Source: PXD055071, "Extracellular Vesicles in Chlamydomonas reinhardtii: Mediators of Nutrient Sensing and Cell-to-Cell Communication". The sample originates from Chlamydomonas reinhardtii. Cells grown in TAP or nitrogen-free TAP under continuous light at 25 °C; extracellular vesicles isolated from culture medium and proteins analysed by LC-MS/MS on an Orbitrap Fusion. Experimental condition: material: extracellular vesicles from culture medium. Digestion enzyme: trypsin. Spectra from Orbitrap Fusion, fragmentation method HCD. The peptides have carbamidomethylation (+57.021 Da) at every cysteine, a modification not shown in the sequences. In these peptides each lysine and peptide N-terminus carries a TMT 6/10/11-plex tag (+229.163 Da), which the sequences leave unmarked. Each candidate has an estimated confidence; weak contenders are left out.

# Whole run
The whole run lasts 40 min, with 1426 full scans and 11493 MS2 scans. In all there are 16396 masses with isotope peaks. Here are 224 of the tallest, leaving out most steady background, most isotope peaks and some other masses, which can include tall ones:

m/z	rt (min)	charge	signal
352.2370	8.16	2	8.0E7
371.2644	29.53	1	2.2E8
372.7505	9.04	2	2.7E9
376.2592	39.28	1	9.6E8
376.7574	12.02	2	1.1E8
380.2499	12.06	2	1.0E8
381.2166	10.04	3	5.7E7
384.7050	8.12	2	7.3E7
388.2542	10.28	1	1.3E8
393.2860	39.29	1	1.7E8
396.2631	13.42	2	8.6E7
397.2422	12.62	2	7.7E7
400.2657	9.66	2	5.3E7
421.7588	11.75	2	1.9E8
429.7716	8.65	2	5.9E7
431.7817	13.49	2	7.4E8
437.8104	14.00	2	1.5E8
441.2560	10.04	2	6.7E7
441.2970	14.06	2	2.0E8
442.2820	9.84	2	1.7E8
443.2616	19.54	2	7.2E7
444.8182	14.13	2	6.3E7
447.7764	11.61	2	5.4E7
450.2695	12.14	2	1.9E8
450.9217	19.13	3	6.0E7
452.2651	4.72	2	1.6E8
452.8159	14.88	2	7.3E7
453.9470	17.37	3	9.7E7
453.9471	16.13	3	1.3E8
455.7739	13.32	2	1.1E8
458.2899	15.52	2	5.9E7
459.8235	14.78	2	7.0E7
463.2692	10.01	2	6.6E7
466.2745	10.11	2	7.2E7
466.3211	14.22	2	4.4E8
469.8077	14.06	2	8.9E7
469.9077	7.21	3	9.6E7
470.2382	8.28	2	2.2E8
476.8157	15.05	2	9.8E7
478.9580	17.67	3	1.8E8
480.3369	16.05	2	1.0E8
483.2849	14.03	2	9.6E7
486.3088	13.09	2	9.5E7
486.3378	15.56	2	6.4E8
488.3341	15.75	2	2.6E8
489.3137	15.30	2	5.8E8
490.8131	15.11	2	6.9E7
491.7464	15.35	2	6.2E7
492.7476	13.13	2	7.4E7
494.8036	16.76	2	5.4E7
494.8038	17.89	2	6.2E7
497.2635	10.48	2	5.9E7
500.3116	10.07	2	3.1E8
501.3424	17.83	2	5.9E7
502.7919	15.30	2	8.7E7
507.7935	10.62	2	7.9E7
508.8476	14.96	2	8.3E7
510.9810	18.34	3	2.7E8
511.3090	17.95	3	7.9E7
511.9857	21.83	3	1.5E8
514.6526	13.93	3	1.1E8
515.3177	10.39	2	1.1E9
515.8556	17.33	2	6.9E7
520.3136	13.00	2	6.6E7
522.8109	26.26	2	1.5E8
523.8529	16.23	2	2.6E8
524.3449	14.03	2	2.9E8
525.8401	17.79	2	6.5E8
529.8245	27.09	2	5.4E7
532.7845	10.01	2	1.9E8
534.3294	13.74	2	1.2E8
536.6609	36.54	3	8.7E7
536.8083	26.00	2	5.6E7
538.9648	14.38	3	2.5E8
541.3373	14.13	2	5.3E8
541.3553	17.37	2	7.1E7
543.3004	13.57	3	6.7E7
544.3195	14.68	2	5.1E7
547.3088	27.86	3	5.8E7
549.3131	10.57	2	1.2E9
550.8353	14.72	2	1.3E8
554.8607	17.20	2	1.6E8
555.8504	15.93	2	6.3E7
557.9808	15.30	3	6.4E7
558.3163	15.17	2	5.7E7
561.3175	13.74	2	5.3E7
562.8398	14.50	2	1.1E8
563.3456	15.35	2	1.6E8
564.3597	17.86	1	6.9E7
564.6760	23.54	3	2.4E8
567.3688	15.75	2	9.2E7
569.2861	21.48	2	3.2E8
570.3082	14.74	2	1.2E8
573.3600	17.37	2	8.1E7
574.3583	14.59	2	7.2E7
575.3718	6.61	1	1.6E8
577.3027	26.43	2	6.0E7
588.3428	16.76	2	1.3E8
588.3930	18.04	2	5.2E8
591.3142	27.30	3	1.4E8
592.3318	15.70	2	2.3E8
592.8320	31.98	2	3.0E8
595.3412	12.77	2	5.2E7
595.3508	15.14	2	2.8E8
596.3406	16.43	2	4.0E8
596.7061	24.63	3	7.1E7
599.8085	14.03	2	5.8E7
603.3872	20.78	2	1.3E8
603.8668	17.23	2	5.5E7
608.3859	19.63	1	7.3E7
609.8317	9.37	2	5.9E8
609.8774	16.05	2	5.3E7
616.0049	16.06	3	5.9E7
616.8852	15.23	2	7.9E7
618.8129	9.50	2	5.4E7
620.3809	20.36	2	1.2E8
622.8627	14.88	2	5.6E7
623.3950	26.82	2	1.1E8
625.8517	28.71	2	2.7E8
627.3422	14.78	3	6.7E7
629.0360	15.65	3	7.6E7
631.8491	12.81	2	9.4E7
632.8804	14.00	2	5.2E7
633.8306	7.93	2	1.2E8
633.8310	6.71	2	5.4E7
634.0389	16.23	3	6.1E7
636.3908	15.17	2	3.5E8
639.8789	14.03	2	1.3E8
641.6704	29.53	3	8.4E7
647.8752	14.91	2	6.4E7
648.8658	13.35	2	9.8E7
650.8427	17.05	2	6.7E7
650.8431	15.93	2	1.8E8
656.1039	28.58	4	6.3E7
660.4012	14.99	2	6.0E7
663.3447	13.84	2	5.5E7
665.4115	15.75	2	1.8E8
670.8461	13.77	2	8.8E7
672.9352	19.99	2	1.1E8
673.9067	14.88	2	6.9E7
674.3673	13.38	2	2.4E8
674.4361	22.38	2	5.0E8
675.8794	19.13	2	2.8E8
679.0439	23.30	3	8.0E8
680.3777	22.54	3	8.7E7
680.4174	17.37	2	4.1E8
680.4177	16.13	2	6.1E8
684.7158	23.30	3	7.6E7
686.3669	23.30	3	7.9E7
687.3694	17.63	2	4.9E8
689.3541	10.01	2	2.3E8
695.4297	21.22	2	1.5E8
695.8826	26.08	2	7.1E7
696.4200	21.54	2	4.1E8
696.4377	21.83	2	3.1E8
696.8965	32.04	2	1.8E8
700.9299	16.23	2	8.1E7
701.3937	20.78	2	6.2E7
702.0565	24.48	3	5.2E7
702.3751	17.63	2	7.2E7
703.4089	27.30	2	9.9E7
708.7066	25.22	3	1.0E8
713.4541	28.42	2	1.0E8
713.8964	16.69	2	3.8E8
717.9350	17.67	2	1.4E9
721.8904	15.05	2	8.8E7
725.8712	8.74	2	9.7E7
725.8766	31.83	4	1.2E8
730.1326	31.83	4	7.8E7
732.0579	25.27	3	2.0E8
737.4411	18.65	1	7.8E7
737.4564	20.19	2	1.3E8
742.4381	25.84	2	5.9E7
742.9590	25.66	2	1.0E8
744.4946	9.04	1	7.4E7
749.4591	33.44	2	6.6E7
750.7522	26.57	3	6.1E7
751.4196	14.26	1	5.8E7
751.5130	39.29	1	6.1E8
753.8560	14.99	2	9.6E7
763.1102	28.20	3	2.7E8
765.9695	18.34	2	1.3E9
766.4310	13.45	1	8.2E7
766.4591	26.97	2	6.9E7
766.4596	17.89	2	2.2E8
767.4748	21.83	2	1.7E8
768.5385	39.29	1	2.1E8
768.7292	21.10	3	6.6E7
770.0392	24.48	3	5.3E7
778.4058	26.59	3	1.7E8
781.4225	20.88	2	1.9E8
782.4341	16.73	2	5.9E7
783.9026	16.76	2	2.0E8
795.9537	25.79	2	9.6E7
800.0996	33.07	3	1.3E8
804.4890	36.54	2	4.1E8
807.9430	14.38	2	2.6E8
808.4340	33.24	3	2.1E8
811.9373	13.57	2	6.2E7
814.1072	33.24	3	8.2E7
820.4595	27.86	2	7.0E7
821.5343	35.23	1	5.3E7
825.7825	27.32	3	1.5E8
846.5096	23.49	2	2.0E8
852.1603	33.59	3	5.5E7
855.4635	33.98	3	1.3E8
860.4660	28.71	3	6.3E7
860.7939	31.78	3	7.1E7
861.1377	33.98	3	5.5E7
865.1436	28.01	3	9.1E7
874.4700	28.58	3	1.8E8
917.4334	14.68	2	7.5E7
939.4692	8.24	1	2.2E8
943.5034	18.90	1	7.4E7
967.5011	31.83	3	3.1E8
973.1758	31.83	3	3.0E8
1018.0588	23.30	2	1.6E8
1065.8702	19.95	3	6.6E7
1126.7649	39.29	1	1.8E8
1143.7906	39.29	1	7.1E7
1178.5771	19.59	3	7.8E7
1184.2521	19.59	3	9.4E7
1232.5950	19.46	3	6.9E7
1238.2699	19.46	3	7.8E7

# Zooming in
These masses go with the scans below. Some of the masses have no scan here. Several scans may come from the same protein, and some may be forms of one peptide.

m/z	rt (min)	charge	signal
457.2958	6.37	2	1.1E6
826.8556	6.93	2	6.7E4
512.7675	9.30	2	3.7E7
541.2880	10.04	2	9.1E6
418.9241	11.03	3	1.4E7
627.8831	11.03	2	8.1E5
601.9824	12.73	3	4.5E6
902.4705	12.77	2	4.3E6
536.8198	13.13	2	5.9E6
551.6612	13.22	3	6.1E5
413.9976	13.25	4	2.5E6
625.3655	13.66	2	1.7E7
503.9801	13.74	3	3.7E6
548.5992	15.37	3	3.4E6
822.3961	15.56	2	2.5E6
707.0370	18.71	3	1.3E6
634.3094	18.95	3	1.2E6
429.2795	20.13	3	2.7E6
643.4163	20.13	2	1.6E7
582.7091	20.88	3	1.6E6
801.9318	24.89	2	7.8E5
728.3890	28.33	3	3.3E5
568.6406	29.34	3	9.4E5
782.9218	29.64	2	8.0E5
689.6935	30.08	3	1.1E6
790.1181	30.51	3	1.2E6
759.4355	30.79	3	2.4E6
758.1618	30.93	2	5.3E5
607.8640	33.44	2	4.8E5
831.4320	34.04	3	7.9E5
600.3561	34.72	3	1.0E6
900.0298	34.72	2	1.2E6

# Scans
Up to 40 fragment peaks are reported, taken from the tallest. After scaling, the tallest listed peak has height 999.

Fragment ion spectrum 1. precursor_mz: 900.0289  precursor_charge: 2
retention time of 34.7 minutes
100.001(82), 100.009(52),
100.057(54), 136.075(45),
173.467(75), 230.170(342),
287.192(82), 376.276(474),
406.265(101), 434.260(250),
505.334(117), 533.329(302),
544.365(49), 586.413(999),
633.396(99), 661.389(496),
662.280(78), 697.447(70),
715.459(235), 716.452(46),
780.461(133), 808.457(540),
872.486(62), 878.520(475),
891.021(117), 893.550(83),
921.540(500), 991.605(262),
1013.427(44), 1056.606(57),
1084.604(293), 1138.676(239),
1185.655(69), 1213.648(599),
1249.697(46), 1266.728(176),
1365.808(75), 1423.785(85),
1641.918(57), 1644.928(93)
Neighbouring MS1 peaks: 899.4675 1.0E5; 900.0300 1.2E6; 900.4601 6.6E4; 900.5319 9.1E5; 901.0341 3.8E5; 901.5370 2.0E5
Interpreted peaks: 136.08 [immonium Y]; 230.17 [whole tag]; 287.19 [b(1)]; 376.28 [y(1)]; 406.27 [a(2)]; 434.26 [b(2)]; 505.33 [a(3)]; 533.33 [b(3)]; 586.41 [y(3)]; 633.40 [a(4)]; 661.39 [b(4)]; 697.45 [y(4)-H2O]; 715.46 [y(4)]; 780.46 [a(5)]; 808.46 [b(5)]; 878.52 [y(5)]; 891.02 [precursor-H2O++]; 893.55 [a(6)]; 921.54 [b(6)]; 991.61 [y(6)]; 1056.61 [a(7)]; 1084.60 [b(7)]; 1138.68 [y(7)]; 1185.66 [a(8)]; 1213.65 [b(8)]; 1249.70 [y(8)-NH3]; 1266.73 [y(8)]; 1365.81 [y(9)]; 1423.79 [b(10)]
Match: GFVQFIYEPIK
Posterior probability: 99%
Source protein: Elongation factor Tu, chloroplastic (CHLRE_12g516200v5, A8JHX9)

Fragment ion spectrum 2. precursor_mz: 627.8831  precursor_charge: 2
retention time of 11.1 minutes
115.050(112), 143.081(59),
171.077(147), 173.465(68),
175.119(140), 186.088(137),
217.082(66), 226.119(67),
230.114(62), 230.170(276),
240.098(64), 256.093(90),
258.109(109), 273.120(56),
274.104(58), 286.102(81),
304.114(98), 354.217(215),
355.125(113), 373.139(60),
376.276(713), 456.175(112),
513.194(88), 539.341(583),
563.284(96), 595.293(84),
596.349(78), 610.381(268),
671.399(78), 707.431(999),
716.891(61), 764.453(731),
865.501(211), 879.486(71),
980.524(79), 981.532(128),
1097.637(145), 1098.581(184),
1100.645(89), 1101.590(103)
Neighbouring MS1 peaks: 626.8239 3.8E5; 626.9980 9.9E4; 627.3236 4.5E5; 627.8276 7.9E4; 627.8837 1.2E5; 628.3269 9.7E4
Interpreted peaks: 230.17 [whole tag]; 376.28 [y(1)]; 610.38 [b(4)-NH3]; 764.45 [b(5)]; 879.49 [b(6)]
Match: ANLVHDK
Posterior probability: 35%
Source protein: Uncharacterized protein (CHLRE_10g433800v5, A0A2K3DA14), if the peptide is right

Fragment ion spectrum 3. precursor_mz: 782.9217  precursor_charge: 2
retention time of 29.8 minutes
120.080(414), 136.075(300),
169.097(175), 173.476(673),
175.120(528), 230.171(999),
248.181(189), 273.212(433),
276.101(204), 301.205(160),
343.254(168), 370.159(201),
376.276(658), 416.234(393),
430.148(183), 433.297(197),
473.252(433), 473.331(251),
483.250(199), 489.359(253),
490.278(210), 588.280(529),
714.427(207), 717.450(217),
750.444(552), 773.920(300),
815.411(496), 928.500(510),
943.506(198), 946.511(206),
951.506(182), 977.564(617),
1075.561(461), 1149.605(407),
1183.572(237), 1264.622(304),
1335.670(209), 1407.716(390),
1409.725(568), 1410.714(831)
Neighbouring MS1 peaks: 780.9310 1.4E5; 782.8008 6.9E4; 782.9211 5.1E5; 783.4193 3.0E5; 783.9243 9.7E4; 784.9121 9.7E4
Interpreted peaks: 120.08 [immonium F]; 169.10 [int PA]; 175.12 [y(1)]; 230.17 [whole tag]; 273.21 [a(1)]; 301.21 [b(1)]; 416.23 [b(2)]; 473.25 [b(3)]; 490.28 [y(4)]; 588.28 [b(4)]; 750.44 [y(6)]; 773.92 [precursor-H2O++]; 815.41 [b(6)]; 928.50 [b(7)]; 977.56 [y(8)]; 1075.56 [b(8)]; 1149.61 [y(10)]; 1264.62 [y(11)]
Match: ADGDVQLFPAFR
Posterior probability: 99%
Source protein: MI domain-containing protein (CHLRE_12g529950v5, A0A2K3D4R1)

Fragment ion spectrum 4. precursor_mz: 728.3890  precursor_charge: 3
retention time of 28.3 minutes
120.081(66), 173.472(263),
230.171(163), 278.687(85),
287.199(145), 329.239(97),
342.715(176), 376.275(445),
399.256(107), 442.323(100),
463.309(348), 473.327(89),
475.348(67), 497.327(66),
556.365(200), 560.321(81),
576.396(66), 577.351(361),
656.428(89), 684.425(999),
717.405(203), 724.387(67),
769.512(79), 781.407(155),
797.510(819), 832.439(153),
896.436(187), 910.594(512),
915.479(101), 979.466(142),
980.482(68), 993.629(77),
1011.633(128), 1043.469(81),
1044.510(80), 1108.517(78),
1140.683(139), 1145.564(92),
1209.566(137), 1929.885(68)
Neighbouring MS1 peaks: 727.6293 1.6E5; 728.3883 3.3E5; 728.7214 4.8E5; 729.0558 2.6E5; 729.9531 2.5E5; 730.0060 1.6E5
Interpreted peaks: 230.17 [whole tag]; 329.24 [b(1)]; 376.28 [y(1)]; 442.32 [b(2)]; 463.31 [y(2)]; 556.37 [b(3)]; 560.32 [y(3)-NH3]; 577.35 [y(3)]; 656.43 [a(4)]; 684.43 [b(4)]; 717.41 [y(5)-CH4SO]; 724.39 [y(4)]; 769.51 [a(5)]; 781.41 [y(5)]; 797.51 [b(5)]; 832.44 [y(6)-CH4SO]; 896.44 [y(6)]; 910.59 [b(6)]; 979.47 [y(7)-CH4SO]; 993.63 [b(7)-H2O]; 1011.63 [b(7)]; 1043.47 [y(7)]; 1108.52 [y(8)-CH4SO]; 1140.68 [b(8)]; 1209.57 [y(9)-CH4SO]
Match: VLNQLLTEM(ox)DGM(ox)NSK
Posterior probability: 99%
Source protein: Uncharacterized protein (CHLRE_06g269950v5, A8HW56)

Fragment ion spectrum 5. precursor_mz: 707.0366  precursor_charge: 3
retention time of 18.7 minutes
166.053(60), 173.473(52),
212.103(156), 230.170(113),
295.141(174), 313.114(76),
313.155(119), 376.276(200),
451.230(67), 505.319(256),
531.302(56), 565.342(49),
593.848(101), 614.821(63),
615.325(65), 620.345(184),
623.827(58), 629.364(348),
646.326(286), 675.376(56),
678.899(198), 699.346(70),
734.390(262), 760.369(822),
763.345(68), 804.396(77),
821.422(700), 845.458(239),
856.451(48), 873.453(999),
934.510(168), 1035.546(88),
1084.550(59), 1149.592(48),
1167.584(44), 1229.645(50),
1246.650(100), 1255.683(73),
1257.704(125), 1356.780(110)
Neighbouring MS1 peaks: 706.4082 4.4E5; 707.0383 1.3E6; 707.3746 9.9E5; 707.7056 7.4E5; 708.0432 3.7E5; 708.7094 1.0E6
Interpreted peaks: 212.10 [int PN]; 230.17 [whole tag]; 376.28 [y(1)]; 505.32 [y(2)]; 531.30 [b(3)]; 614.82 [y(9)-H2O++]; 615.33 [y(9)-H2O++ 13C]; 620.35 [y(3)]; 623.83 [y(9)++]; 646.33 [b(4)]; 734.39 [y(4)]; 760.37 [b(5)]; 804.40 [y(5)-NH3]; 821.42 [y(5)]; 845.46 [a(6)]; 873.45 [b(6)]; 934.51 [y(6)]; 1035.55 [y(7)]; 1084.55 [b(8)]; 1149.59 [y(8)]; 1167.58 [b(9)-H2O]; 1246.65 [y(9)]
Match: EATDNLPNTLSNDEK
Posterior probability: 99%
Source protein: Uncharacterized protein (CHLRE_02g118850v5, A8JGS4)

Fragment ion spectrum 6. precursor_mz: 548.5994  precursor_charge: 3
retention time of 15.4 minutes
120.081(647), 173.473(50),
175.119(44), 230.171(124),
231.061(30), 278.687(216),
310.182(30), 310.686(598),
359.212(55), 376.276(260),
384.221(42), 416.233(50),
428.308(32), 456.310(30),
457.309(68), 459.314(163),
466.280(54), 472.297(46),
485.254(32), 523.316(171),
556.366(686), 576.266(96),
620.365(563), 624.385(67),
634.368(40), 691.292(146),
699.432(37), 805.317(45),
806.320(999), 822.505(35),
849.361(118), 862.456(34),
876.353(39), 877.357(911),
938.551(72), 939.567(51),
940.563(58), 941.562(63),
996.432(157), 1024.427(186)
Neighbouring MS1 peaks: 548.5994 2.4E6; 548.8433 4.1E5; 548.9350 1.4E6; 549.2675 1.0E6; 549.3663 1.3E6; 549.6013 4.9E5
Interpreted peaks: 120.08 [immonium F]; 230.17 [whole tag]; 231.06 [int DD]; 278.69 [y(3)-CH4SO++]; 310.69 [y(3)++]; 359.21 [b(1)]; 376.28 [y(1)]; 384.22 [y(4)++]; 416.23 [b(2)]; 459.31 [y(2)-CH4SO]; 523.32 [y(2)]; 556.37 [y(3)-CH4SO]; 576.27 [b(3)]; 620.37 [y(3)]; 691.29 [b(4)]; 806.32 [b(5)]; 849.36 [a(6)]; 877.36 [b(6)]; 996.43 [a(7)]; 1024.43 [b(7)]
Match: EGCDDAFPM(ox)K
Posterior probability: 99%
Source protein: Elongation factor Tu, chloroplastic (CHLRE_12g516200v5, A8JHX9)

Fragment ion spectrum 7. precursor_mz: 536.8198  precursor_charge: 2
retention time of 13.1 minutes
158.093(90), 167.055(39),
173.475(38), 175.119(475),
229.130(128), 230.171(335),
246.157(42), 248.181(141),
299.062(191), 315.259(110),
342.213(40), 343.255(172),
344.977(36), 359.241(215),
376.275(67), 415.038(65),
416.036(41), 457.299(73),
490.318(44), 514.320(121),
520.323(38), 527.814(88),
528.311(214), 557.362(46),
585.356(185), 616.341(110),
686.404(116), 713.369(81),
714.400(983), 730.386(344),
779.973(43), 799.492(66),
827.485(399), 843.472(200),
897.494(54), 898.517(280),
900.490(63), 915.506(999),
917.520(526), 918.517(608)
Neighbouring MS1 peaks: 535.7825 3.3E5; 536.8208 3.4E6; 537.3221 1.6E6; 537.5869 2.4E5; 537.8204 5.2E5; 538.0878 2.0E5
Interpreted peaks: 158.09 [y(1)-NH3]; 175.12 [y(1)]; 229.13 [y(2)-NH3]; 230.17 [whole tag]; 246.16 [y(2)]; 315.26 [a(1)]; 342.21 [y(3)-NH3]; 343.26 [b(1)]; 359.24 [y(3)]; 457.30 [b(2)]; 514.32 [b(3)]; 527.81 [precursor-H2O++]; 528.31 [precursor-NH3++]; 557.36 [a(4)]; 585.36 [b(4)]; 616.34 [y(6)]; 686.40 [a(5)]; 714.40 [b(5)]; 730.39 [y(7)]; 799.49 [a(6)]; 827.49 [b(6)]; 898.52 [b(7)]
Match: LNGAEIAR
Posterior probability: 99%
Source protein: Small ribosomal subunit protein uS3c (rps3, Q08365)

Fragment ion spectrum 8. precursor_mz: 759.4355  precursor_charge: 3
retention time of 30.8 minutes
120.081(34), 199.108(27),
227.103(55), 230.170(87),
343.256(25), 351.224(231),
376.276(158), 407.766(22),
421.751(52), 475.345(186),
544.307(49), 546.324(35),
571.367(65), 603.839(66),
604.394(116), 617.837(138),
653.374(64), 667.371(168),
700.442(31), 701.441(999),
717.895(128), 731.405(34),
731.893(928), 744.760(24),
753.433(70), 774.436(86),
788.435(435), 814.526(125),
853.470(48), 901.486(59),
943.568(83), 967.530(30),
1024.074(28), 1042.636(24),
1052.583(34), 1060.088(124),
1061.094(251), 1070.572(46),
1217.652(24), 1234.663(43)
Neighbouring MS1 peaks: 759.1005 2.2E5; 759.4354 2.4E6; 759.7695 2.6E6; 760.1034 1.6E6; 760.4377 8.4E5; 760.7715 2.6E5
Interpreted peaks: 120.08 [immonium F]; 199.11 [int PE-CO]; 227.10 [int PE]; 230.17 [whole tag]; 343.26 [b(1)]; 351.22 [y(4)++]; 376.28 [y(1)]; 407.77 [y(5)++]; 421.75 [b(5)++]; 475.35 [y(2)]; 544.31 [b(8)++]; 571.37 [b(3)]; 604.39 [y(3)]; 617.84 [b(9)++]; 667.37 [b(10)++]; 701.44 [y(4)]; 731.89 [b(11)++]; 753.43 [precursor-H2O+++]; 788.44 [b(12)++]; 814.53 [y(5)]; 853.47 [y(13)++]; 901.49 [b(14)++]; 943.57 [y(6)]; 967.53 [y(15)++]; 1042.64 [y(7)]; 1070.57 [b(8)-NH3]; 1234.66 [b(9)]
Match: LLDRDTSGFVELPEVK
Posterior probability: 99%
Source protein: EF-hand domain-containing protein (CHLRE_16g650750v5, A0A2K3CSU1)

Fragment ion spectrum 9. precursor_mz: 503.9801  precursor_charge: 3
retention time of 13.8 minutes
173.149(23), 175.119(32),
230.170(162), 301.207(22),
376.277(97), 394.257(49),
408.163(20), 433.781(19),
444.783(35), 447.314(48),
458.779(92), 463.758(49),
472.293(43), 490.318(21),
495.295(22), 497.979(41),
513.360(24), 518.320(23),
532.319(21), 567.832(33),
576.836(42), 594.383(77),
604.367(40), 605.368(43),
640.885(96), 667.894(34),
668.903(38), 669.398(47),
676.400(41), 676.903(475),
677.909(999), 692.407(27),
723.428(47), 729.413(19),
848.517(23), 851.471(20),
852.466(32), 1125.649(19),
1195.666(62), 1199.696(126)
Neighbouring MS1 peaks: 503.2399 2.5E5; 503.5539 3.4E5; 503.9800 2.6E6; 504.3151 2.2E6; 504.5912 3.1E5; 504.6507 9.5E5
Interpreted peaks: 230.17 [whole tag]; 301.21 [b(1)]; 376.28 [y(1)]; 394.26 [b(3)++]; 447.31 [y(2)]; 458.78 [b(4)++]; 497.98 [precursor-H2O+++]; 532.32 [b(5)++]; 567.83 [b(6)++]; 594.38 [y(3)]; 605.37 [y(6)++]; 723.43 [y(4)]; 852.47 [y(5)]
Match: AKEEFAK
Posterior probability: 99%
Source protein: Uncharacterized protein (CHLRE_03g144584v5, A0A2K3DV81)

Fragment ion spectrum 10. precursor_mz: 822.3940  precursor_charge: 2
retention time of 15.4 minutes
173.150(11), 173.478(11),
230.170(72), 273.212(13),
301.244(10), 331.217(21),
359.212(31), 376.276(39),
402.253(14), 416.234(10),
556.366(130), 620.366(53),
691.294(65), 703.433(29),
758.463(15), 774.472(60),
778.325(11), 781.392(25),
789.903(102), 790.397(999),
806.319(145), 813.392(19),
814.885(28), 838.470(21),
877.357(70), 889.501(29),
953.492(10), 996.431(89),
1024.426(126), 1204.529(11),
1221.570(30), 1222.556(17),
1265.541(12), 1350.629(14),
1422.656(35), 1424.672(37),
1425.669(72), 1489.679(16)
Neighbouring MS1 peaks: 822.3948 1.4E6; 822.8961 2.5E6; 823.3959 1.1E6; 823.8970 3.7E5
The same neutral mass as scan 6, in a different charge state and at about the same time. Shared peaks include scan 6's b(1), b(2), b(4), b(5), b(6), b(7), y(1) and y(3).
Interpreted peaks: 230.17 [whole tag]; 331.22 [a(1)]; 359.21 [b(1)]; 376.28 [y(1)]; 416.23 [b(2)]; 556.37 [y(3)-CH4SO]; 620.37 [y(3)]; 691.29 [b(4)]; 703.43 [y(4)-CH4SO]; 774.47 [y(5)-CH4SO]; 778.33 [a(5)]; 790.40 [precursor-CH4SO++]; 806.32 [b(5)]; 813.39 [precursor-H2O++]; 838.47 [y(5)]; 877.36 [b(6)]; 889.50 [y(6)-CH4SO]; 953.49 [y(6)]; 996.43 [a(7)]; 1024.43 [b(7)]; 1221.57 [y(9)-CH4SO]
Match: EGCDDAFPM(ox)K
Posterior probability: 99%
Source protein: Elongation factor Tu, chloroplastic (CHLRE_12g516200v5, A8JHX9)

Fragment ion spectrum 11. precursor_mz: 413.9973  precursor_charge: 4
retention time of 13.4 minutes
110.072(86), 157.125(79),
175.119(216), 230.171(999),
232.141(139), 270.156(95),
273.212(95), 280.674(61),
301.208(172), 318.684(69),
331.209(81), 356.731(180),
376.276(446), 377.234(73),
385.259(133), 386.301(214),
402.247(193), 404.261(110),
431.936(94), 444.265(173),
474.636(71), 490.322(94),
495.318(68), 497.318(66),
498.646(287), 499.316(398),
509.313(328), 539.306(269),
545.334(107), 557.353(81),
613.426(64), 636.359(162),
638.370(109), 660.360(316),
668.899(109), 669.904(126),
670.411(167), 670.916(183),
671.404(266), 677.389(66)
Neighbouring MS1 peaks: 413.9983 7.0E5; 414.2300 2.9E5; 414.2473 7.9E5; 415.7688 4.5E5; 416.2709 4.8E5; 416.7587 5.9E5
Interpreted peaks: 110.07 [immonium H]; 175.12 [y(1)]; 230.17 [whole tag]; 270.16 [y(4)++]; 273.21 [a(1)]; 301.21 [b(1)]; 318.68 [y(5)++]; 386.30 [a(2)]; 402.25 [y(3)]; 509.31 [b(5)++]; 539.31 [y(4)]; 545.33 [b(3)]; 636.36 [y(5)]; 660.36 [b(4)]
Match: ALMDKPHNIR
Posterior probability: 99%
Source protein: Elongation factor Tu, chloroplastic (CHLRE_12g516200v5, A8JHX9)

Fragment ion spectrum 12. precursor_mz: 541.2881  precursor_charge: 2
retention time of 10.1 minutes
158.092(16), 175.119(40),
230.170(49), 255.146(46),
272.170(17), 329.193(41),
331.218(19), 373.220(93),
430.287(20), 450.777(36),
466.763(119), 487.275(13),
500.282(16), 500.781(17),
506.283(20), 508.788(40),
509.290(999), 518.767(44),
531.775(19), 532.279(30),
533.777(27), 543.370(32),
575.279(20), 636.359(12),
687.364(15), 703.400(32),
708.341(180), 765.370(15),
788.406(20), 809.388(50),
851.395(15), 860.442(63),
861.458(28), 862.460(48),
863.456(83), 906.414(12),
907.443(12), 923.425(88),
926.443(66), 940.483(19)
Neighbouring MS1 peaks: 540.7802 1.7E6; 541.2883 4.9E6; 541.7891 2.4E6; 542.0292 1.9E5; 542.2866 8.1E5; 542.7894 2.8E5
Interpreted peaks: 158.09 [y(1)-NH3]; 175.12 [y(1)]; 230.17 [whole tag]; 331.22 [b(1)]; 430.29 [b(2)]; 509.29 [precursor-CH4SO++]; 532.28 [precursor-H2O++]; 543.37 [b(3)]; 687.36 [y(6)-CH4SO]; 703.40 [b(4)]
Match: TVLCM(ox)GR
Posterior probability: 90%
Source protein: Elongation factor Tu, chloroplastic (CHLRE_12g516200v5, A8JHX9)

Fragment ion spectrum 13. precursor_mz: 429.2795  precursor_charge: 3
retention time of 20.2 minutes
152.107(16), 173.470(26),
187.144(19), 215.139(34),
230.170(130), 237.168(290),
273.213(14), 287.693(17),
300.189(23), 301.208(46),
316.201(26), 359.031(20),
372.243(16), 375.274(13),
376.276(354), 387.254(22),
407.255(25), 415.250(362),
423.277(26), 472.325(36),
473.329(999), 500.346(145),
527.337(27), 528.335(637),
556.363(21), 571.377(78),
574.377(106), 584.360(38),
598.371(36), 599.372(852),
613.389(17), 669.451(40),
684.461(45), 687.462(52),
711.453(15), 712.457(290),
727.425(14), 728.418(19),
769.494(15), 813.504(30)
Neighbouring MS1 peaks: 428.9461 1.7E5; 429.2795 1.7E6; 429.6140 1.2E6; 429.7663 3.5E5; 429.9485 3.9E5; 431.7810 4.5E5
Interpreted peaks: 187.14 [int LT-CO]; 215.14 [int LT]; 230.17 [whole tag]; 237.17 [y(2)++]; 273.21 [a(1)]; 287.69 [y(3)++]; 301.21 [b(1)]; 376.28 [y(1)]; 387.25 [a(2)]; 415.25 [b(2)]; 423.28 [precursor-H2O+++]; 473.33 [y(2)]; 528.34 [b(3)]; 556.36 [y(3)-H2O]; 571.38 [a(4)]; 574.38 [y(3)]; 599.37 [b(4)]; 669.45 [y(4)-H2O]; 684.46 [a(5)]; 687.46 [y(4)]; 712.46 [b(5)]; 813.50 [b(6)]
Match: ANLALTPK
Posterior probability: 99%
Source protein: Small ribosomal subunit protein uS3c (rps3, Q08365)

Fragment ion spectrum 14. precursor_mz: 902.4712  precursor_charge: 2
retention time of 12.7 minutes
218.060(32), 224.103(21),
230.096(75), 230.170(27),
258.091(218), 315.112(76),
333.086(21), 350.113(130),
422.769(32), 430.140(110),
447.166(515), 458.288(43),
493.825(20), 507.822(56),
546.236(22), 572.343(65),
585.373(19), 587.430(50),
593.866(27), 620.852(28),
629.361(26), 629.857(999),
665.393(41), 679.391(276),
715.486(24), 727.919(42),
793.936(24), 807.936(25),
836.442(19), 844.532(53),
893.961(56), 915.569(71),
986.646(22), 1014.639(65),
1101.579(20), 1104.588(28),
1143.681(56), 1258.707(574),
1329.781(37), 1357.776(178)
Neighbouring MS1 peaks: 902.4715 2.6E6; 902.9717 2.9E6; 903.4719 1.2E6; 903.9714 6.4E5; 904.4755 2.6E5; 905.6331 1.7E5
Interpreted peaks: 218.06 [int CG]; 230.10 [int PC-CO]; 230.17 [whole tag]; 258.09 [int PC]; 315.11 [int PCG]; 333.09 [y(3)-NH3]; 350.11 [y(3)]; 430.14 [y(4)-NH3]; 447.17 [y(4)]; 546.24 [y(5)]; 572.34 [b(6)++]; 587.43 [b(1)]; 620.85 [b(7)-H2O++]; 629.86 [b(7)++]; 679.39 [b(8)++]; 715.49 [b(2)]; 727.92 [b(9)++]; 807.94 [b(10)++]; 836.44 [b(11)++]; 844.53 [b(3)]; 893.96 [precursor-NH3++]; 915.57 [b(4)]; 986.65 [a(5)]; 1014.64 [b(5)]; 1143.68 [b(6)]; 1258.71 [b(7)]; 1329.78 [a(8)]; 1357.78 [b(8)]
Match: KQEAVEDVPCGN
Posterior probability: 99%
Source protein: Elongation factor Tu, chloroplastic (CHLRE_12g516200v5, A8JHX9)

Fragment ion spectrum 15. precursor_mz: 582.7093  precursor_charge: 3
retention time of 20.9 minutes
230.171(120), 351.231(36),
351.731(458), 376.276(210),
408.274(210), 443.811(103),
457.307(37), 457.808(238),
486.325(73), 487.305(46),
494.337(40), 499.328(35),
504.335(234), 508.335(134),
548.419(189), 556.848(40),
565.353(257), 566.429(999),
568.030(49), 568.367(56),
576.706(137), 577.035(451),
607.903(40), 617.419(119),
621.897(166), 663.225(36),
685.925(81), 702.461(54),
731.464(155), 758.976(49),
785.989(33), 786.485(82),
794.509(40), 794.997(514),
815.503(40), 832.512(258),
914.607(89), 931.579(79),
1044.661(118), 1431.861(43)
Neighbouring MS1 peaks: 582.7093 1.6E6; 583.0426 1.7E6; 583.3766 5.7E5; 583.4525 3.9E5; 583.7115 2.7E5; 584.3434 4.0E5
Interpreted peaks: 230.17 [whole tag]; 351.73 [b(2)++]; 376.28 [y(1)]; 408.27 [b(3)++]; 457.81 [b(4)++]; 486.33 [y(2)-H2O]; 487.31 [y(2)-NH3]; 499.33 [b(5)-H2O++]; 504.34 [y(2)]; 508.34 [b(5)++]; 565.35 [b(6)++]; 576.71 [precursor-H2O+++]; 577.04 [precursor-NH3+++]; 617.42 [y(3)]; 621.90 [b(7)++]; 685.93 [b(8)++]; 702.46 [b(2)]; 731.46 [y(4)]; 832.51 [y(5)]; 914.61 [b(4)]; 931.58 [y(6)]; 1044.66 [y(7)]
Match: KDLVTNLQK
Posterior probability: 99%
Source protein: Small ribosomal subunit protein uS3c (rps3, Q08365)

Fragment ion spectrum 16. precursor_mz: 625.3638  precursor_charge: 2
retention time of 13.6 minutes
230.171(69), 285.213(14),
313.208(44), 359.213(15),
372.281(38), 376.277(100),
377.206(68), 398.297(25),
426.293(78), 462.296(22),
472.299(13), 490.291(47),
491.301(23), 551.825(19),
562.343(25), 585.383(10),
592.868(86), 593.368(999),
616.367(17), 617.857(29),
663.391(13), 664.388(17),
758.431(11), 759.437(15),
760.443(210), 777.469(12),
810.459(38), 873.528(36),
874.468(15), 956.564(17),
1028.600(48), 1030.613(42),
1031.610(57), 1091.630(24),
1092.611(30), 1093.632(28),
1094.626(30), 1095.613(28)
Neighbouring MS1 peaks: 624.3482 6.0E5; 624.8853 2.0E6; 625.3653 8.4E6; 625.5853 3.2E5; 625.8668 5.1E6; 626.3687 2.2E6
Interpreted peaks: 230.17 [whole tag]; 376.28 [y(1)]; 377.21 [b(1)]; 426.29 [b(2)-CH4SO]; 462.30 [a(2)]; 490.29 [b(2)]; 491.30 [y(2)]; 562.34 [y(3)]; 593.37 [precursor-CH4SO++]; 616.37 [precursor-H2O++]; 663.39 [y(4)]; 759.44 [b(5)]; 760.44 [y(5)]; 810.46 [b(6)-CH4SO]; 873.53 [y(6)]
Match: M(ox)IPTADK
Posterior probability: 99%
Source protein: Elongation factor Tu, chloroplastic (CHLRE_12g516200v5, A8JHX9)

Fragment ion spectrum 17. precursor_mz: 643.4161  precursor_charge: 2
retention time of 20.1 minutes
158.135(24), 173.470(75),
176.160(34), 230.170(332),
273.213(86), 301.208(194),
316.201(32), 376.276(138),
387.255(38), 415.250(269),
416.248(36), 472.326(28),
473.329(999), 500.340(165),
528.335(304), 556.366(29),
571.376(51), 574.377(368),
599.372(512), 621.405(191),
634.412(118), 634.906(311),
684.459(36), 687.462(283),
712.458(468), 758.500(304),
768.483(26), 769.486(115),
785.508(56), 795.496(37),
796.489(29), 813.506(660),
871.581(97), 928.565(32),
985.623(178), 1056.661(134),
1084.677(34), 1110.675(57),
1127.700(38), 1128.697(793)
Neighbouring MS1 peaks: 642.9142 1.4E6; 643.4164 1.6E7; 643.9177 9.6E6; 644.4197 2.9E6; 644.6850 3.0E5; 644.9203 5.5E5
Same neutral mass as scan 13, at another charge and at about the same time. Shared peaks include scan 13's b(3), b(4), b(5), b(6), y(1), y(2), y(3) and y(4).
Interpreted peaks: 230.17 [whole tag]; 273.21 [a(1)]; 301.21 [b(1)]; 376.28 [y(1)]; 387.26 [a(2)]; 415.25 [b(2)]; 473.33 [y(2)]; 500.34 [a(3)]; 528.34 [b(3)]; 556.37 [y(3)-H2O]; 571.38 [a(4)]; 574.38 [y(3)]; 599.37 [b(4)]; 634.41 [precursor-H2O++]; 634.91 [precursor-NH3++]; 684.46 [a(5)]; 687.46 [y(4)]; 712.46 [b(5)]; 758.50 [y(5)]; 785.51 [a(6)]; 795.50 [b(6)-H2O]; 813.51 [b(6)]; 871.58 [y(6)]; 985.62 [y(7)]
Match: ANLALTPK
Posterior probability: 99%
Source protein: Small ribosomal subunit protein uS3c (rps3, Q08365)

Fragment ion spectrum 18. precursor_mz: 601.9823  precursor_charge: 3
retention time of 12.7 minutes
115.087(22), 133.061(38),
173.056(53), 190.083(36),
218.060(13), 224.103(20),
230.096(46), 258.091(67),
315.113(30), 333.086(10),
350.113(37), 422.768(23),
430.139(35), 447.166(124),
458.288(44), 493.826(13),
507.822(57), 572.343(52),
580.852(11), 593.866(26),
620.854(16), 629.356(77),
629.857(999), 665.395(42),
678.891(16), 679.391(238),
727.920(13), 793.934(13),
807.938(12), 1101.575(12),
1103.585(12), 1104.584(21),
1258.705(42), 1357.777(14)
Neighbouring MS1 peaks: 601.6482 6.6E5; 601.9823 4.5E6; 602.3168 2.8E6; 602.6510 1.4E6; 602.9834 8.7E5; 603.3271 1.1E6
The same neutral mass as scan 14, in a different charge state and at about the same time. Recurring here: that scan's b(7), b(7)++, b(8), b(8)++, b(9)++, b(10)++, y(3) and y(4).
Interpreted peaks: 133.06 [y(1)]; 173.06 [y(2)-NH3]; 190.08 [y(2)]; 218.06 [int CG]; 230.10 [int PC-CO]; 258.09 [int PC]; 315.11 [int PCG]; 333.09 [y(3)-NH3]; 350.11 [y(3)]; 422.77 [b(3)++]; 430.14 [y(4)-NH3]; 447.17 [y(4)]; 458.29 [b(4)++]; 507.82 [b(5)++]; 572.34 [b(6)++]; 620.85 [b(7)-H2O++]; 629.86 [b(7)++]; 679.39 [b(8)++]; 727.92 [b(9)++]; 807.94 [b(10)++]; 1258.71 [b(7)]; 1357.78 [b(8)]
Match: KQEAVEDVPCGN
Posterior probability: 99%
Source protein: Elongation factor Tu, chloroplastic (CHLRE_12g516200v5, A8JHX9)

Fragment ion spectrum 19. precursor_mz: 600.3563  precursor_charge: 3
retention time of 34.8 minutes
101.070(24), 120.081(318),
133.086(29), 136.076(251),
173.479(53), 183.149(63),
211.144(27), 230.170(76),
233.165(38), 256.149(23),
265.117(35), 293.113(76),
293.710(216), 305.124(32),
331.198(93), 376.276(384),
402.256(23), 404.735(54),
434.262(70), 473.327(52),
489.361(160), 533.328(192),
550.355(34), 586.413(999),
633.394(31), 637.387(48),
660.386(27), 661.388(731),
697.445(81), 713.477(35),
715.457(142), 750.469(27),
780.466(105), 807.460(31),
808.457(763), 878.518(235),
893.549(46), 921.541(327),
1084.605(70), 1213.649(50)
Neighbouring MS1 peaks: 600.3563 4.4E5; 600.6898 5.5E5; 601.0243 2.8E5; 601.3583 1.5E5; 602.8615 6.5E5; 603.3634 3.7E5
Same neutral mass as scan 1, in a different charge state and at about the same time. Recurring here: that scan's b(5), b(6), b(7), b(8), y(1), y(3), y(4) and y(5).
Interpreted peaks: 101.07 [immonium Q]; 120.08 [immonium F]; 136.08 [immonium Y]; 183.15 [int PI-CO]; 211.14 [int PI]; 230.17 [whole tag]; 265.12 [int YE-CO]; 293.11 [int YE]; 293.71 [y(3)++]; 376.28 [y(1)]; 434.26 [b(2)]; 489.36 [y(2)]; 533.33 [b(3)]; 586.41 [y(3)]; 633.39 [a(4)]; 661.39 [b(4)]; 697.45 [y(4)-H2O]; 715.46 [y(4)]; 780.47 [a(5)]; 808.46 [b(5)]; 878.52 [y(5)]; 893.55 [a(6)]; 921.54 [b(6)]; 1084.61 [b(7)]; 1213.65 [b(8)]
Match: GFVQFIYEPIK
Posterior probability: 99%
Source protein: Elongation factor Tu, chloroplastic (CHLRE_12g516200v5, A8JHX9)

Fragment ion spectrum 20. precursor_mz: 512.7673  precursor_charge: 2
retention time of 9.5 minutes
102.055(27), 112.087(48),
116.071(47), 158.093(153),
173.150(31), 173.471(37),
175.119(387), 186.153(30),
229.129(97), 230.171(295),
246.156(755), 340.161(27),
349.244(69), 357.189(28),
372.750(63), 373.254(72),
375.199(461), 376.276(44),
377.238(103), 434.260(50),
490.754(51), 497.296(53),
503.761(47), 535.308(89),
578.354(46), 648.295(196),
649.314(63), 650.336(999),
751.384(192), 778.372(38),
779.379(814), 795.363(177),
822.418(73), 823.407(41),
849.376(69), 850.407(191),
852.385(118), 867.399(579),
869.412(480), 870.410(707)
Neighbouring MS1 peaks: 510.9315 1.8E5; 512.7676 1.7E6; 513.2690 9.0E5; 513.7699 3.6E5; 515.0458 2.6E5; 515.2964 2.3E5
Interpreted peaks: 102.06 [immonium E]; 112.09 [immonium R-NH3]; 158.09 [y(1)-NH3]; 175.12 [y(1)]; 229.13 [y(2)-NH3]; 230.17 [whole tag]; 246.16 [y(2)]; 349.24 [a(1)]; 357.19 [y(3)-H2O]; 375.20 [y(3)]; 377.24 [b(1)]; 434.26 [b(2)]; 503.76 [precursor-H2O++]; 535.31 [b(3)]; 648.30 [y(6)]; 650.34 [b(4)]; 751.38 [a(5)]; 779.38 [b(5)]; 822.42 [a(6)]; 850.41 [b(6)]
Match: FGTDEAR
Posterior probability: 99%
Source protein: Elongation factor Tu, chloroplastic (CHLRE_12g516200v5, A8JHX9)

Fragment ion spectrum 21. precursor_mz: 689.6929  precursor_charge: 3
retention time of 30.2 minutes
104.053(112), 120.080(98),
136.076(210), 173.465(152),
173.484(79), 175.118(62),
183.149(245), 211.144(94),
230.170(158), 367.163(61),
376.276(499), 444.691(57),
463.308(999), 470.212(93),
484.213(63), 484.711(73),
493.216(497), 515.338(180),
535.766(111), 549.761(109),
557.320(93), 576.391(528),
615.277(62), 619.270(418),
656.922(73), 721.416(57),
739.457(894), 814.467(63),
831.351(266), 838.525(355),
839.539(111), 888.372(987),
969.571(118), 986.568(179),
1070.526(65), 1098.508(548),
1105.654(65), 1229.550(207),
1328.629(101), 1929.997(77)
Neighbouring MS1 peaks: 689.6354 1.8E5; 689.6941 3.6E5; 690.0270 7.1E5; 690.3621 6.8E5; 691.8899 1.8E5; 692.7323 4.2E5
Interpreted peaks: 104.05 [immonium M]; 136.08 [immonium Y]; 183.15 [int PL-CO]; 211.14 [int PL]; 230.17 [whole tag]; 367.16 [int PN(deam)GP]; 376.28 [y(1)]; 463.31 [y(2)]; 576.39 [y(3)]; 619.27 [b(3)]; 739.46 [y(4)]; 831.35 [b(5)]; 838.53 [y(5)]; 888.37 [b(6)]; 969.57 [y(6)]; 1098.51 [b(8)]; 1229.55 [b(9)]; 1328.63 [b(10)]
Match: NCDPN(deam)GPLMVYISK
Posterior probability: 95%
Source protein: Elongation factor Tu, chloroplastic (CHLRE_12g516200v5, A8JHX9)

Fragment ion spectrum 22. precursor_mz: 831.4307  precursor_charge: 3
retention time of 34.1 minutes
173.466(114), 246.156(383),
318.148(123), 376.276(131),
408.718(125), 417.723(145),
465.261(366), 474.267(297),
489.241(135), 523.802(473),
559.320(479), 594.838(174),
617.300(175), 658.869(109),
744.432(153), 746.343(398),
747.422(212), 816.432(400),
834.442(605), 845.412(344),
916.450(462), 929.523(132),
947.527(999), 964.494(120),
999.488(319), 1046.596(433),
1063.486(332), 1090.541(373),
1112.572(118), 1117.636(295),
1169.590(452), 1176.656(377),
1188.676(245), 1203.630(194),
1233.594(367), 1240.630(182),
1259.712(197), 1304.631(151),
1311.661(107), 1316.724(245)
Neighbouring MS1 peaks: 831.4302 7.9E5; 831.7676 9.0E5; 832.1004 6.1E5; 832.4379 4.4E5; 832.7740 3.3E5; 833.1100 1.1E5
Interpreted peaks: 246.16 [y(2)]; 318.15 [int GIM(ox)]; 489.24 [y(5)]; 617.30 [y(6)]; 746.34 [y(7)]; 816.43 [b(6)-H2O]; 834.44 [b(6)]; 845.41 [y(8)]; 916.45 [y(9)]; 929.52 [b(7)-H2O]; 947.53 [b(7)]; 999.49 [y(10)-CH4SO]; 1046.60 [b(8)]; 1063.49 [y(10)]; 1112.57 [y(11)-CH4SO]; 1117.64 [b(9)]; 1169.59 [y(12)-CH4SO]; 1188.68 [b(10)]; 1233.59 [y(12)]; 1240.63 [y(13)-CH4SO]; 1259.71 [b(11)]; 1304.63 [y(13)]; 1311.66 [y(14)-CH4SO]; 1316.72 [b(12)]
Match: STLTDSLVAAAGIM(ox)AVEQAGDAR
Posterior probability: 99%
Source protein: Elongation factor Tu, chloroplastic (CHLRE_12g516200v5, A8JHX9)

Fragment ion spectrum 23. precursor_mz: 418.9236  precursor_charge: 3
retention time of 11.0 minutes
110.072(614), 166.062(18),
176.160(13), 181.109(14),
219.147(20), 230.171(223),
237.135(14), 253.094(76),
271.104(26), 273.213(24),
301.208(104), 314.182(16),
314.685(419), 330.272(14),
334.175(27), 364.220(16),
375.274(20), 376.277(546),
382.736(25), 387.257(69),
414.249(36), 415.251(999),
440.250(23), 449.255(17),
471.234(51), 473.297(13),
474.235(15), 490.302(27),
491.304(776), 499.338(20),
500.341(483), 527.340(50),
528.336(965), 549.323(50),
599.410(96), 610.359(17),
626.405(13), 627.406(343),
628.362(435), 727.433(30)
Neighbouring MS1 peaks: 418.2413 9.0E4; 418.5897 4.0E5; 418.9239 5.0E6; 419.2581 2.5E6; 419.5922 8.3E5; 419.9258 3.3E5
Interpreted peaks: 110.07 [immonium H]; 230.17 [whole tag]; 237.14 [int VH]; 253.09 [int HD]; 273.21 [a(1)]; 301.21 [b(1)]; 314.69 [y(3)++]; 364.22 [y(4)++]; 376.28 [y(1)]; 382.74 [b(5)++]; 387.26 [a(2)]; 415.25 [b(2)]; 440.25 [b(6)++]; 473.30 [y(2)-H2O]; 491.30 [y(2)]; 500.34 [a(3)]; 528.34 [b(3)]; 599.41 [a(4)]; 610.36 [y(3)-H2O]; 627.41 [b(4)]; 628.36 [y(3)]; 727.43 [y(4)]
Match: ANLVHDK
Posterior probability: 99%
Source protein: Uncharacterized protein (CHLRE_10g433800v5, A0A2K3DA14)

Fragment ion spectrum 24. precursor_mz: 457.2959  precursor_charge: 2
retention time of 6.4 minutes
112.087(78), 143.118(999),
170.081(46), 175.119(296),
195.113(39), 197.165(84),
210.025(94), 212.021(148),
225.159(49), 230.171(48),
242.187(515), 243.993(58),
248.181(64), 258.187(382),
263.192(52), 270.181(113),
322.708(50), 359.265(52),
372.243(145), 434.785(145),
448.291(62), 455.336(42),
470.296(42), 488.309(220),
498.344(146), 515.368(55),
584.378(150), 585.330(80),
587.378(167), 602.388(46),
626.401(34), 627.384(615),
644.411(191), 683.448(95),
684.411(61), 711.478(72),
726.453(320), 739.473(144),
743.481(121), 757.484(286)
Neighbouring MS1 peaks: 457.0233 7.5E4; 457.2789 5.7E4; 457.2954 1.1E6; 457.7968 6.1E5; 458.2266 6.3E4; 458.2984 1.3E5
Interpreted peaks: -
Match: no peptide assigned

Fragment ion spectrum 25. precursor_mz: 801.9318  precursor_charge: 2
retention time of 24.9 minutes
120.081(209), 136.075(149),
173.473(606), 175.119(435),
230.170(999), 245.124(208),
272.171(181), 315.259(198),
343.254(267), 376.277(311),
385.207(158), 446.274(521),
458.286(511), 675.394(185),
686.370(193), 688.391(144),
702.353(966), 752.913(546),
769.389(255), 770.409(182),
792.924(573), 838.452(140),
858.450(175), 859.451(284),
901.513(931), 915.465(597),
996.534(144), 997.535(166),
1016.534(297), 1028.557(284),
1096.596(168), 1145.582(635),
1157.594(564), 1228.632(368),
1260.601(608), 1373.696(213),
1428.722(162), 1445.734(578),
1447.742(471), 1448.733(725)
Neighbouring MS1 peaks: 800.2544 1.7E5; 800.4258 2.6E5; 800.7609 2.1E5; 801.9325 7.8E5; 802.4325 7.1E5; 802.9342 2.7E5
Interpreted peaks: 175.12 [y(1)]; 230.17 [whole tag]; 245.12 [y(2)-NH3]; 315.26 [a(1)]; 343.25 [b(1)]; 446.27 [y(4)]; 458.29 [b(2)]; 688.39 [y(6)]; 702.35 [b(4)]; 792.92 [precursor-H2O++]; 901.51 [y(8)]; 915.47 [b(6)]; 1016.53 [y(9)]; 1028.56 [b(7)]; 1145.58 [y(10)]; 1157.59 [b(8)]; 1228.63 [b(9)]; 1260.60 [y(11)]; 1428.72 [b(11)]
Match: LDEDVNLEAISR
Posterior probability: 99%
Source protein: Uncharacterized protein (CHLRE_06g269950v5, A8HW56)

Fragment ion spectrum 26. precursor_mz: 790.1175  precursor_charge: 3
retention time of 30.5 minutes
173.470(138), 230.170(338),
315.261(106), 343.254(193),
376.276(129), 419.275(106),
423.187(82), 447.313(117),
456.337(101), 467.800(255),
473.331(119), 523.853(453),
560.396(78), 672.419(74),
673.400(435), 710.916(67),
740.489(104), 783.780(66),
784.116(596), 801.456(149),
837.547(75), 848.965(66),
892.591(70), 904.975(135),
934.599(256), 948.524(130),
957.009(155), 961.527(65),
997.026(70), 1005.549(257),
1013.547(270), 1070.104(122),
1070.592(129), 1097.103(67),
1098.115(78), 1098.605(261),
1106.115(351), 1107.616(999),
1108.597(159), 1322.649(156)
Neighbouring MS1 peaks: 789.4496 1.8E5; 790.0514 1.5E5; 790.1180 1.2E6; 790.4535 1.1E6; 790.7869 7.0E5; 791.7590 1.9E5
Interpreted peaks: 230.17 [whole tag]; 315.26 [a(1)]; 343.25 [b(1)]; 376.28 [y(1)]; 447.31 [y(2)]; 456.34 [b(2)]; 523.85 [y(5)++]; 560.40 [y(3)]; 672.42 [b(4)]; 673.40 [y(7)-H2O++]; 710.92 [y(8)++]; 784.12 [precursor-H2O+++]; 801.46 [b(5)]; 848.97 [y(10)++]; 904.98 [b(11)++]; 948.52 [b(6)]; 957.01 [y(12)++]; 961.53 [b(12)++]; 997.03 [b(13)++]; 1005.55 [b(7)]; 1013.55 [y(13)++]; 1322.65 [b(9)]
Match: ILSEEFGW(ox)DKEIAK
Posterior probability: 75%
Source protein: Elongation factor Tu, chloroplastic (CHLRE_12g516200v5, A8JHX9), if the peptide is right

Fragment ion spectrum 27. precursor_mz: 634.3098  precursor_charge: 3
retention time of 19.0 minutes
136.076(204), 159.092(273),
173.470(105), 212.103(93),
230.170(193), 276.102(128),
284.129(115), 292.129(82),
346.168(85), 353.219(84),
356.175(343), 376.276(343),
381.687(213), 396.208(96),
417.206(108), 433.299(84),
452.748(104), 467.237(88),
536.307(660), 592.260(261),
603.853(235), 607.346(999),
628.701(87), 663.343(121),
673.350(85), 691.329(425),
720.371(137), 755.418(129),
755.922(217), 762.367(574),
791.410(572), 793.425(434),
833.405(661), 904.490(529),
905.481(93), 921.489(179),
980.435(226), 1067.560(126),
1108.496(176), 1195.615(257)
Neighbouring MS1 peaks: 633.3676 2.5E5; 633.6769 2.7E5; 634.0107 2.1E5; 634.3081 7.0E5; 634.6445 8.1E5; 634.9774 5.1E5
Interpreted peaks: 159.09 [immonium W]; 230.17 [whole tag]; 276.10 [int M(ox)Q]; 376.28 [y(1)]; 536.31 [y(2)]; 592.26 [b(3)]; 607.35 [y(3)]; 691.33 [b(4)]; 762.37 [b(5)]; 793.43 [y(4)]; 833.41 [b(6)]; 921.49 [y(5)]; 980.44 [b(7)]; 1108.50 [b(8)]
Match: DSCVAAM(ox)QWACK
Posterior probability: 99%
Source protein: Elongation factor Tu, chloroplastic (CHLRE_12g516200v5, A8JHX9)

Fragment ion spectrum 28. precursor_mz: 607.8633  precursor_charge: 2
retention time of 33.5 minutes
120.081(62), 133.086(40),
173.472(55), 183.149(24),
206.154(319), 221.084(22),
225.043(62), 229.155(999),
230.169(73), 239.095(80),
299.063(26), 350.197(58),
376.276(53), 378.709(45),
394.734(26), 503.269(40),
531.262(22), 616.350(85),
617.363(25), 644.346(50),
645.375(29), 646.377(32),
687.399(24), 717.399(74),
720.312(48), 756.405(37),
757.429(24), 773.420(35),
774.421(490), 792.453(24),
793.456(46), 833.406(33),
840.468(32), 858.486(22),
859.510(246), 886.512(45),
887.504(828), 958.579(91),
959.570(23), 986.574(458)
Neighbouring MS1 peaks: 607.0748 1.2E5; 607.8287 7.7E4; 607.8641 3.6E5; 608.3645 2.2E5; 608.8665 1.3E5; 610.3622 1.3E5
Interpreted peaks: 229.16 [y(2)]; 230.17 [whole tag]; 503.27 [b(3)]; 616.35 [b(4)]; 717.40 [b(5)]; 756.41 [b(6)-H2O]; 774.42 [b(6)]; 859.51 [a(7)]; 887.50 [b(7)]; 958.58 [a(8)]; 986.57 [b(8)]
Match: SEGLTGLVPL
Posterior probability: 99%
Source protein: MI domain-containing protein (CHLRE_12g529950v5, A0A2K3D4R1)

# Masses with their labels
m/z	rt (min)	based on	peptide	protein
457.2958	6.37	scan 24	unlabelled	-
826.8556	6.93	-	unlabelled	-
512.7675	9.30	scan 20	FGTDEAR	Elongation factor Tu, chloroplastic (A8JHX9)
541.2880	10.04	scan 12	TVLCM(ox)GR	Elongation factor Tu, chloroplastic (A8JHX9)
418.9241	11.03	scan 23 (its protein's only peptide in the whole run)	ANLVHDK	Uncharacterized protein (A0A2K3DA14) (rests on one peptide)
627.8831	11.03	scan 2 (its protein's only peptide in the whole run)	ANLVHDK (only a guess)	Uncharacterized protein (A0A2K3DA14), if the peptide is right (rests on one peptide)
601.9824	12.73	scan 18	KQEAVEDVPCGN	Elongation factor Tu, chloroplastic (A8JHX9)
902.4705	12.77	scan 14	KQEAVEDVPCGN	Elongation factor Tu, chloroplastic (A8JHX9)
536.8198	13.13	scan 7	LNGAEIAR	rps3
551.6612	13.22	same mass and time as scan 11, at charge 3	ALMDKPHNIR	Elongation factor Tu, chloroplastic (A8JHX9)
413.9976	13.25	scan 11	ALMDKPHNIR	Elongation factor Tu, chloroplastic (A8JHX9)
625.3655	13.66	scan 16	M(ox)IPTADK	Elongation factor Tu, chloroplastic (A8JHX9)
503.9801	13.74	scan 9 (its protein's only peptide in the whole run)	AKEEFAK	Uncharacterized protein (A0A2K3DV81) (rests on one peptide)
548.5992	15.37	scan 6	EGCDDAFPM(ox)K	Elongation factor Tu, chloroplastic (A8JHX9)
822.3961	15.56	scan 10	EGCDDAFPM(ox)K	Elongation factor Tu, chloroplastic (A8JHX9)
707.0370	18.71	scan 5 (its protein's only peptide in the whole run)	EATDNLPNTLSNDEK	Uncharacterized protein (A8JGS4) (rests on one peptide)
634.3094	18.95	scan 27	DSCVAAM(ox)QWACK	Elongation factor Tu, chloroplastic (A8JHX9)
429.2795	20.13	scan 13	ANLALTPK	rps3
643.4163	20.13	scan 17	ANLALTPK	rps3
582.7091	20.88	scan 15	KDLVTNLQK	rps3
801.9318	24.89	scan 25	LDEDVNLEAISR	Uncharacterized protein (A8HW56)
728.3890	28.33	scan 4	VLNQLLTEM(ox)DGM(ox)NSK	Uncharacterized protein (A8HW56)
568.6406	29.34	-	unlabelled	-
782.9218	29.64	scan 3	ADGDVQLFPAFR	MI domain-containing protein (A0A2K3D4R1)
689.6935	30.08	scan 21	NCDPN(deam)GPLMVYISK	Elongation factor Tu, chloroplastic (A8JHX9)
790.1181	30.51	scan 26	ILSEEFGW(ox)DKEIAK (uncertain)	Elongation factor Tu, chloroplastic (A8JHX9), if the peptide is right
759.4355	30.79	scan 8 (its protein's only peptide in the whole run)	LLDRDTSGFVELPEVK	EF-hand domain-containing protein (A0A2K3CSU1) (rests on one peptide)
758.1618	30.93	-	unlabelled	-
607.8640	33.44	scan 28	SEGLTGLVPL	MI domain-containing protein (A0A2K3D4R1)
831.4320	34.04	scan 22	STLTDSLVAAAGIM(ox)AVEQAGDAR	Elongation factor Tu, chloroplastic (A8JHX9)
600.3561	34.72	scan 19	GFVQFIYEPIK	Elongation factor Tu, chloroplastic (A8JHX9)
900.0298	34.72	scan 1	GFVQFIYEPIK	Elongation factor Tu, chloroplastic (A8JHX9)

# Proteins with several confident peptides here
- Scans 1, 6, 10, 11, 12, 14, 16, 18, 19, 20, 21, 22 and 27: 10 peptides of Elongation factor Tu, chloroplastic (CHLRE_12g516200v5, A8JHX9). These scans cover residues 11-20, 33-55, 233-239, 270-280, 371-391, 434-452, 472-481 and 664-675 of its 845 residues. Scan 26 may belong here too.
- Scans 3 and 28: 2 peptides of MI domain-containing protein (CHLRE_12g529950v5, A0A2K3D4R1). These scans cover residues 371-382 and 635-644 of its 644 residues.
- Scans 4 and 25: 2 peptides of Uncharacterized protein (CHLRE_06g269950v5, A8HW56). These scans cover residues 397-408 and 607-621 of its 817 residues.
- Scans 7, 13, 15 and 17: 3 peptides of Small ribosomal subunit protein uS3c (rps3, Q08365). These scans cover residues 113-121, 588-595 and 660-667 of its 712 residues.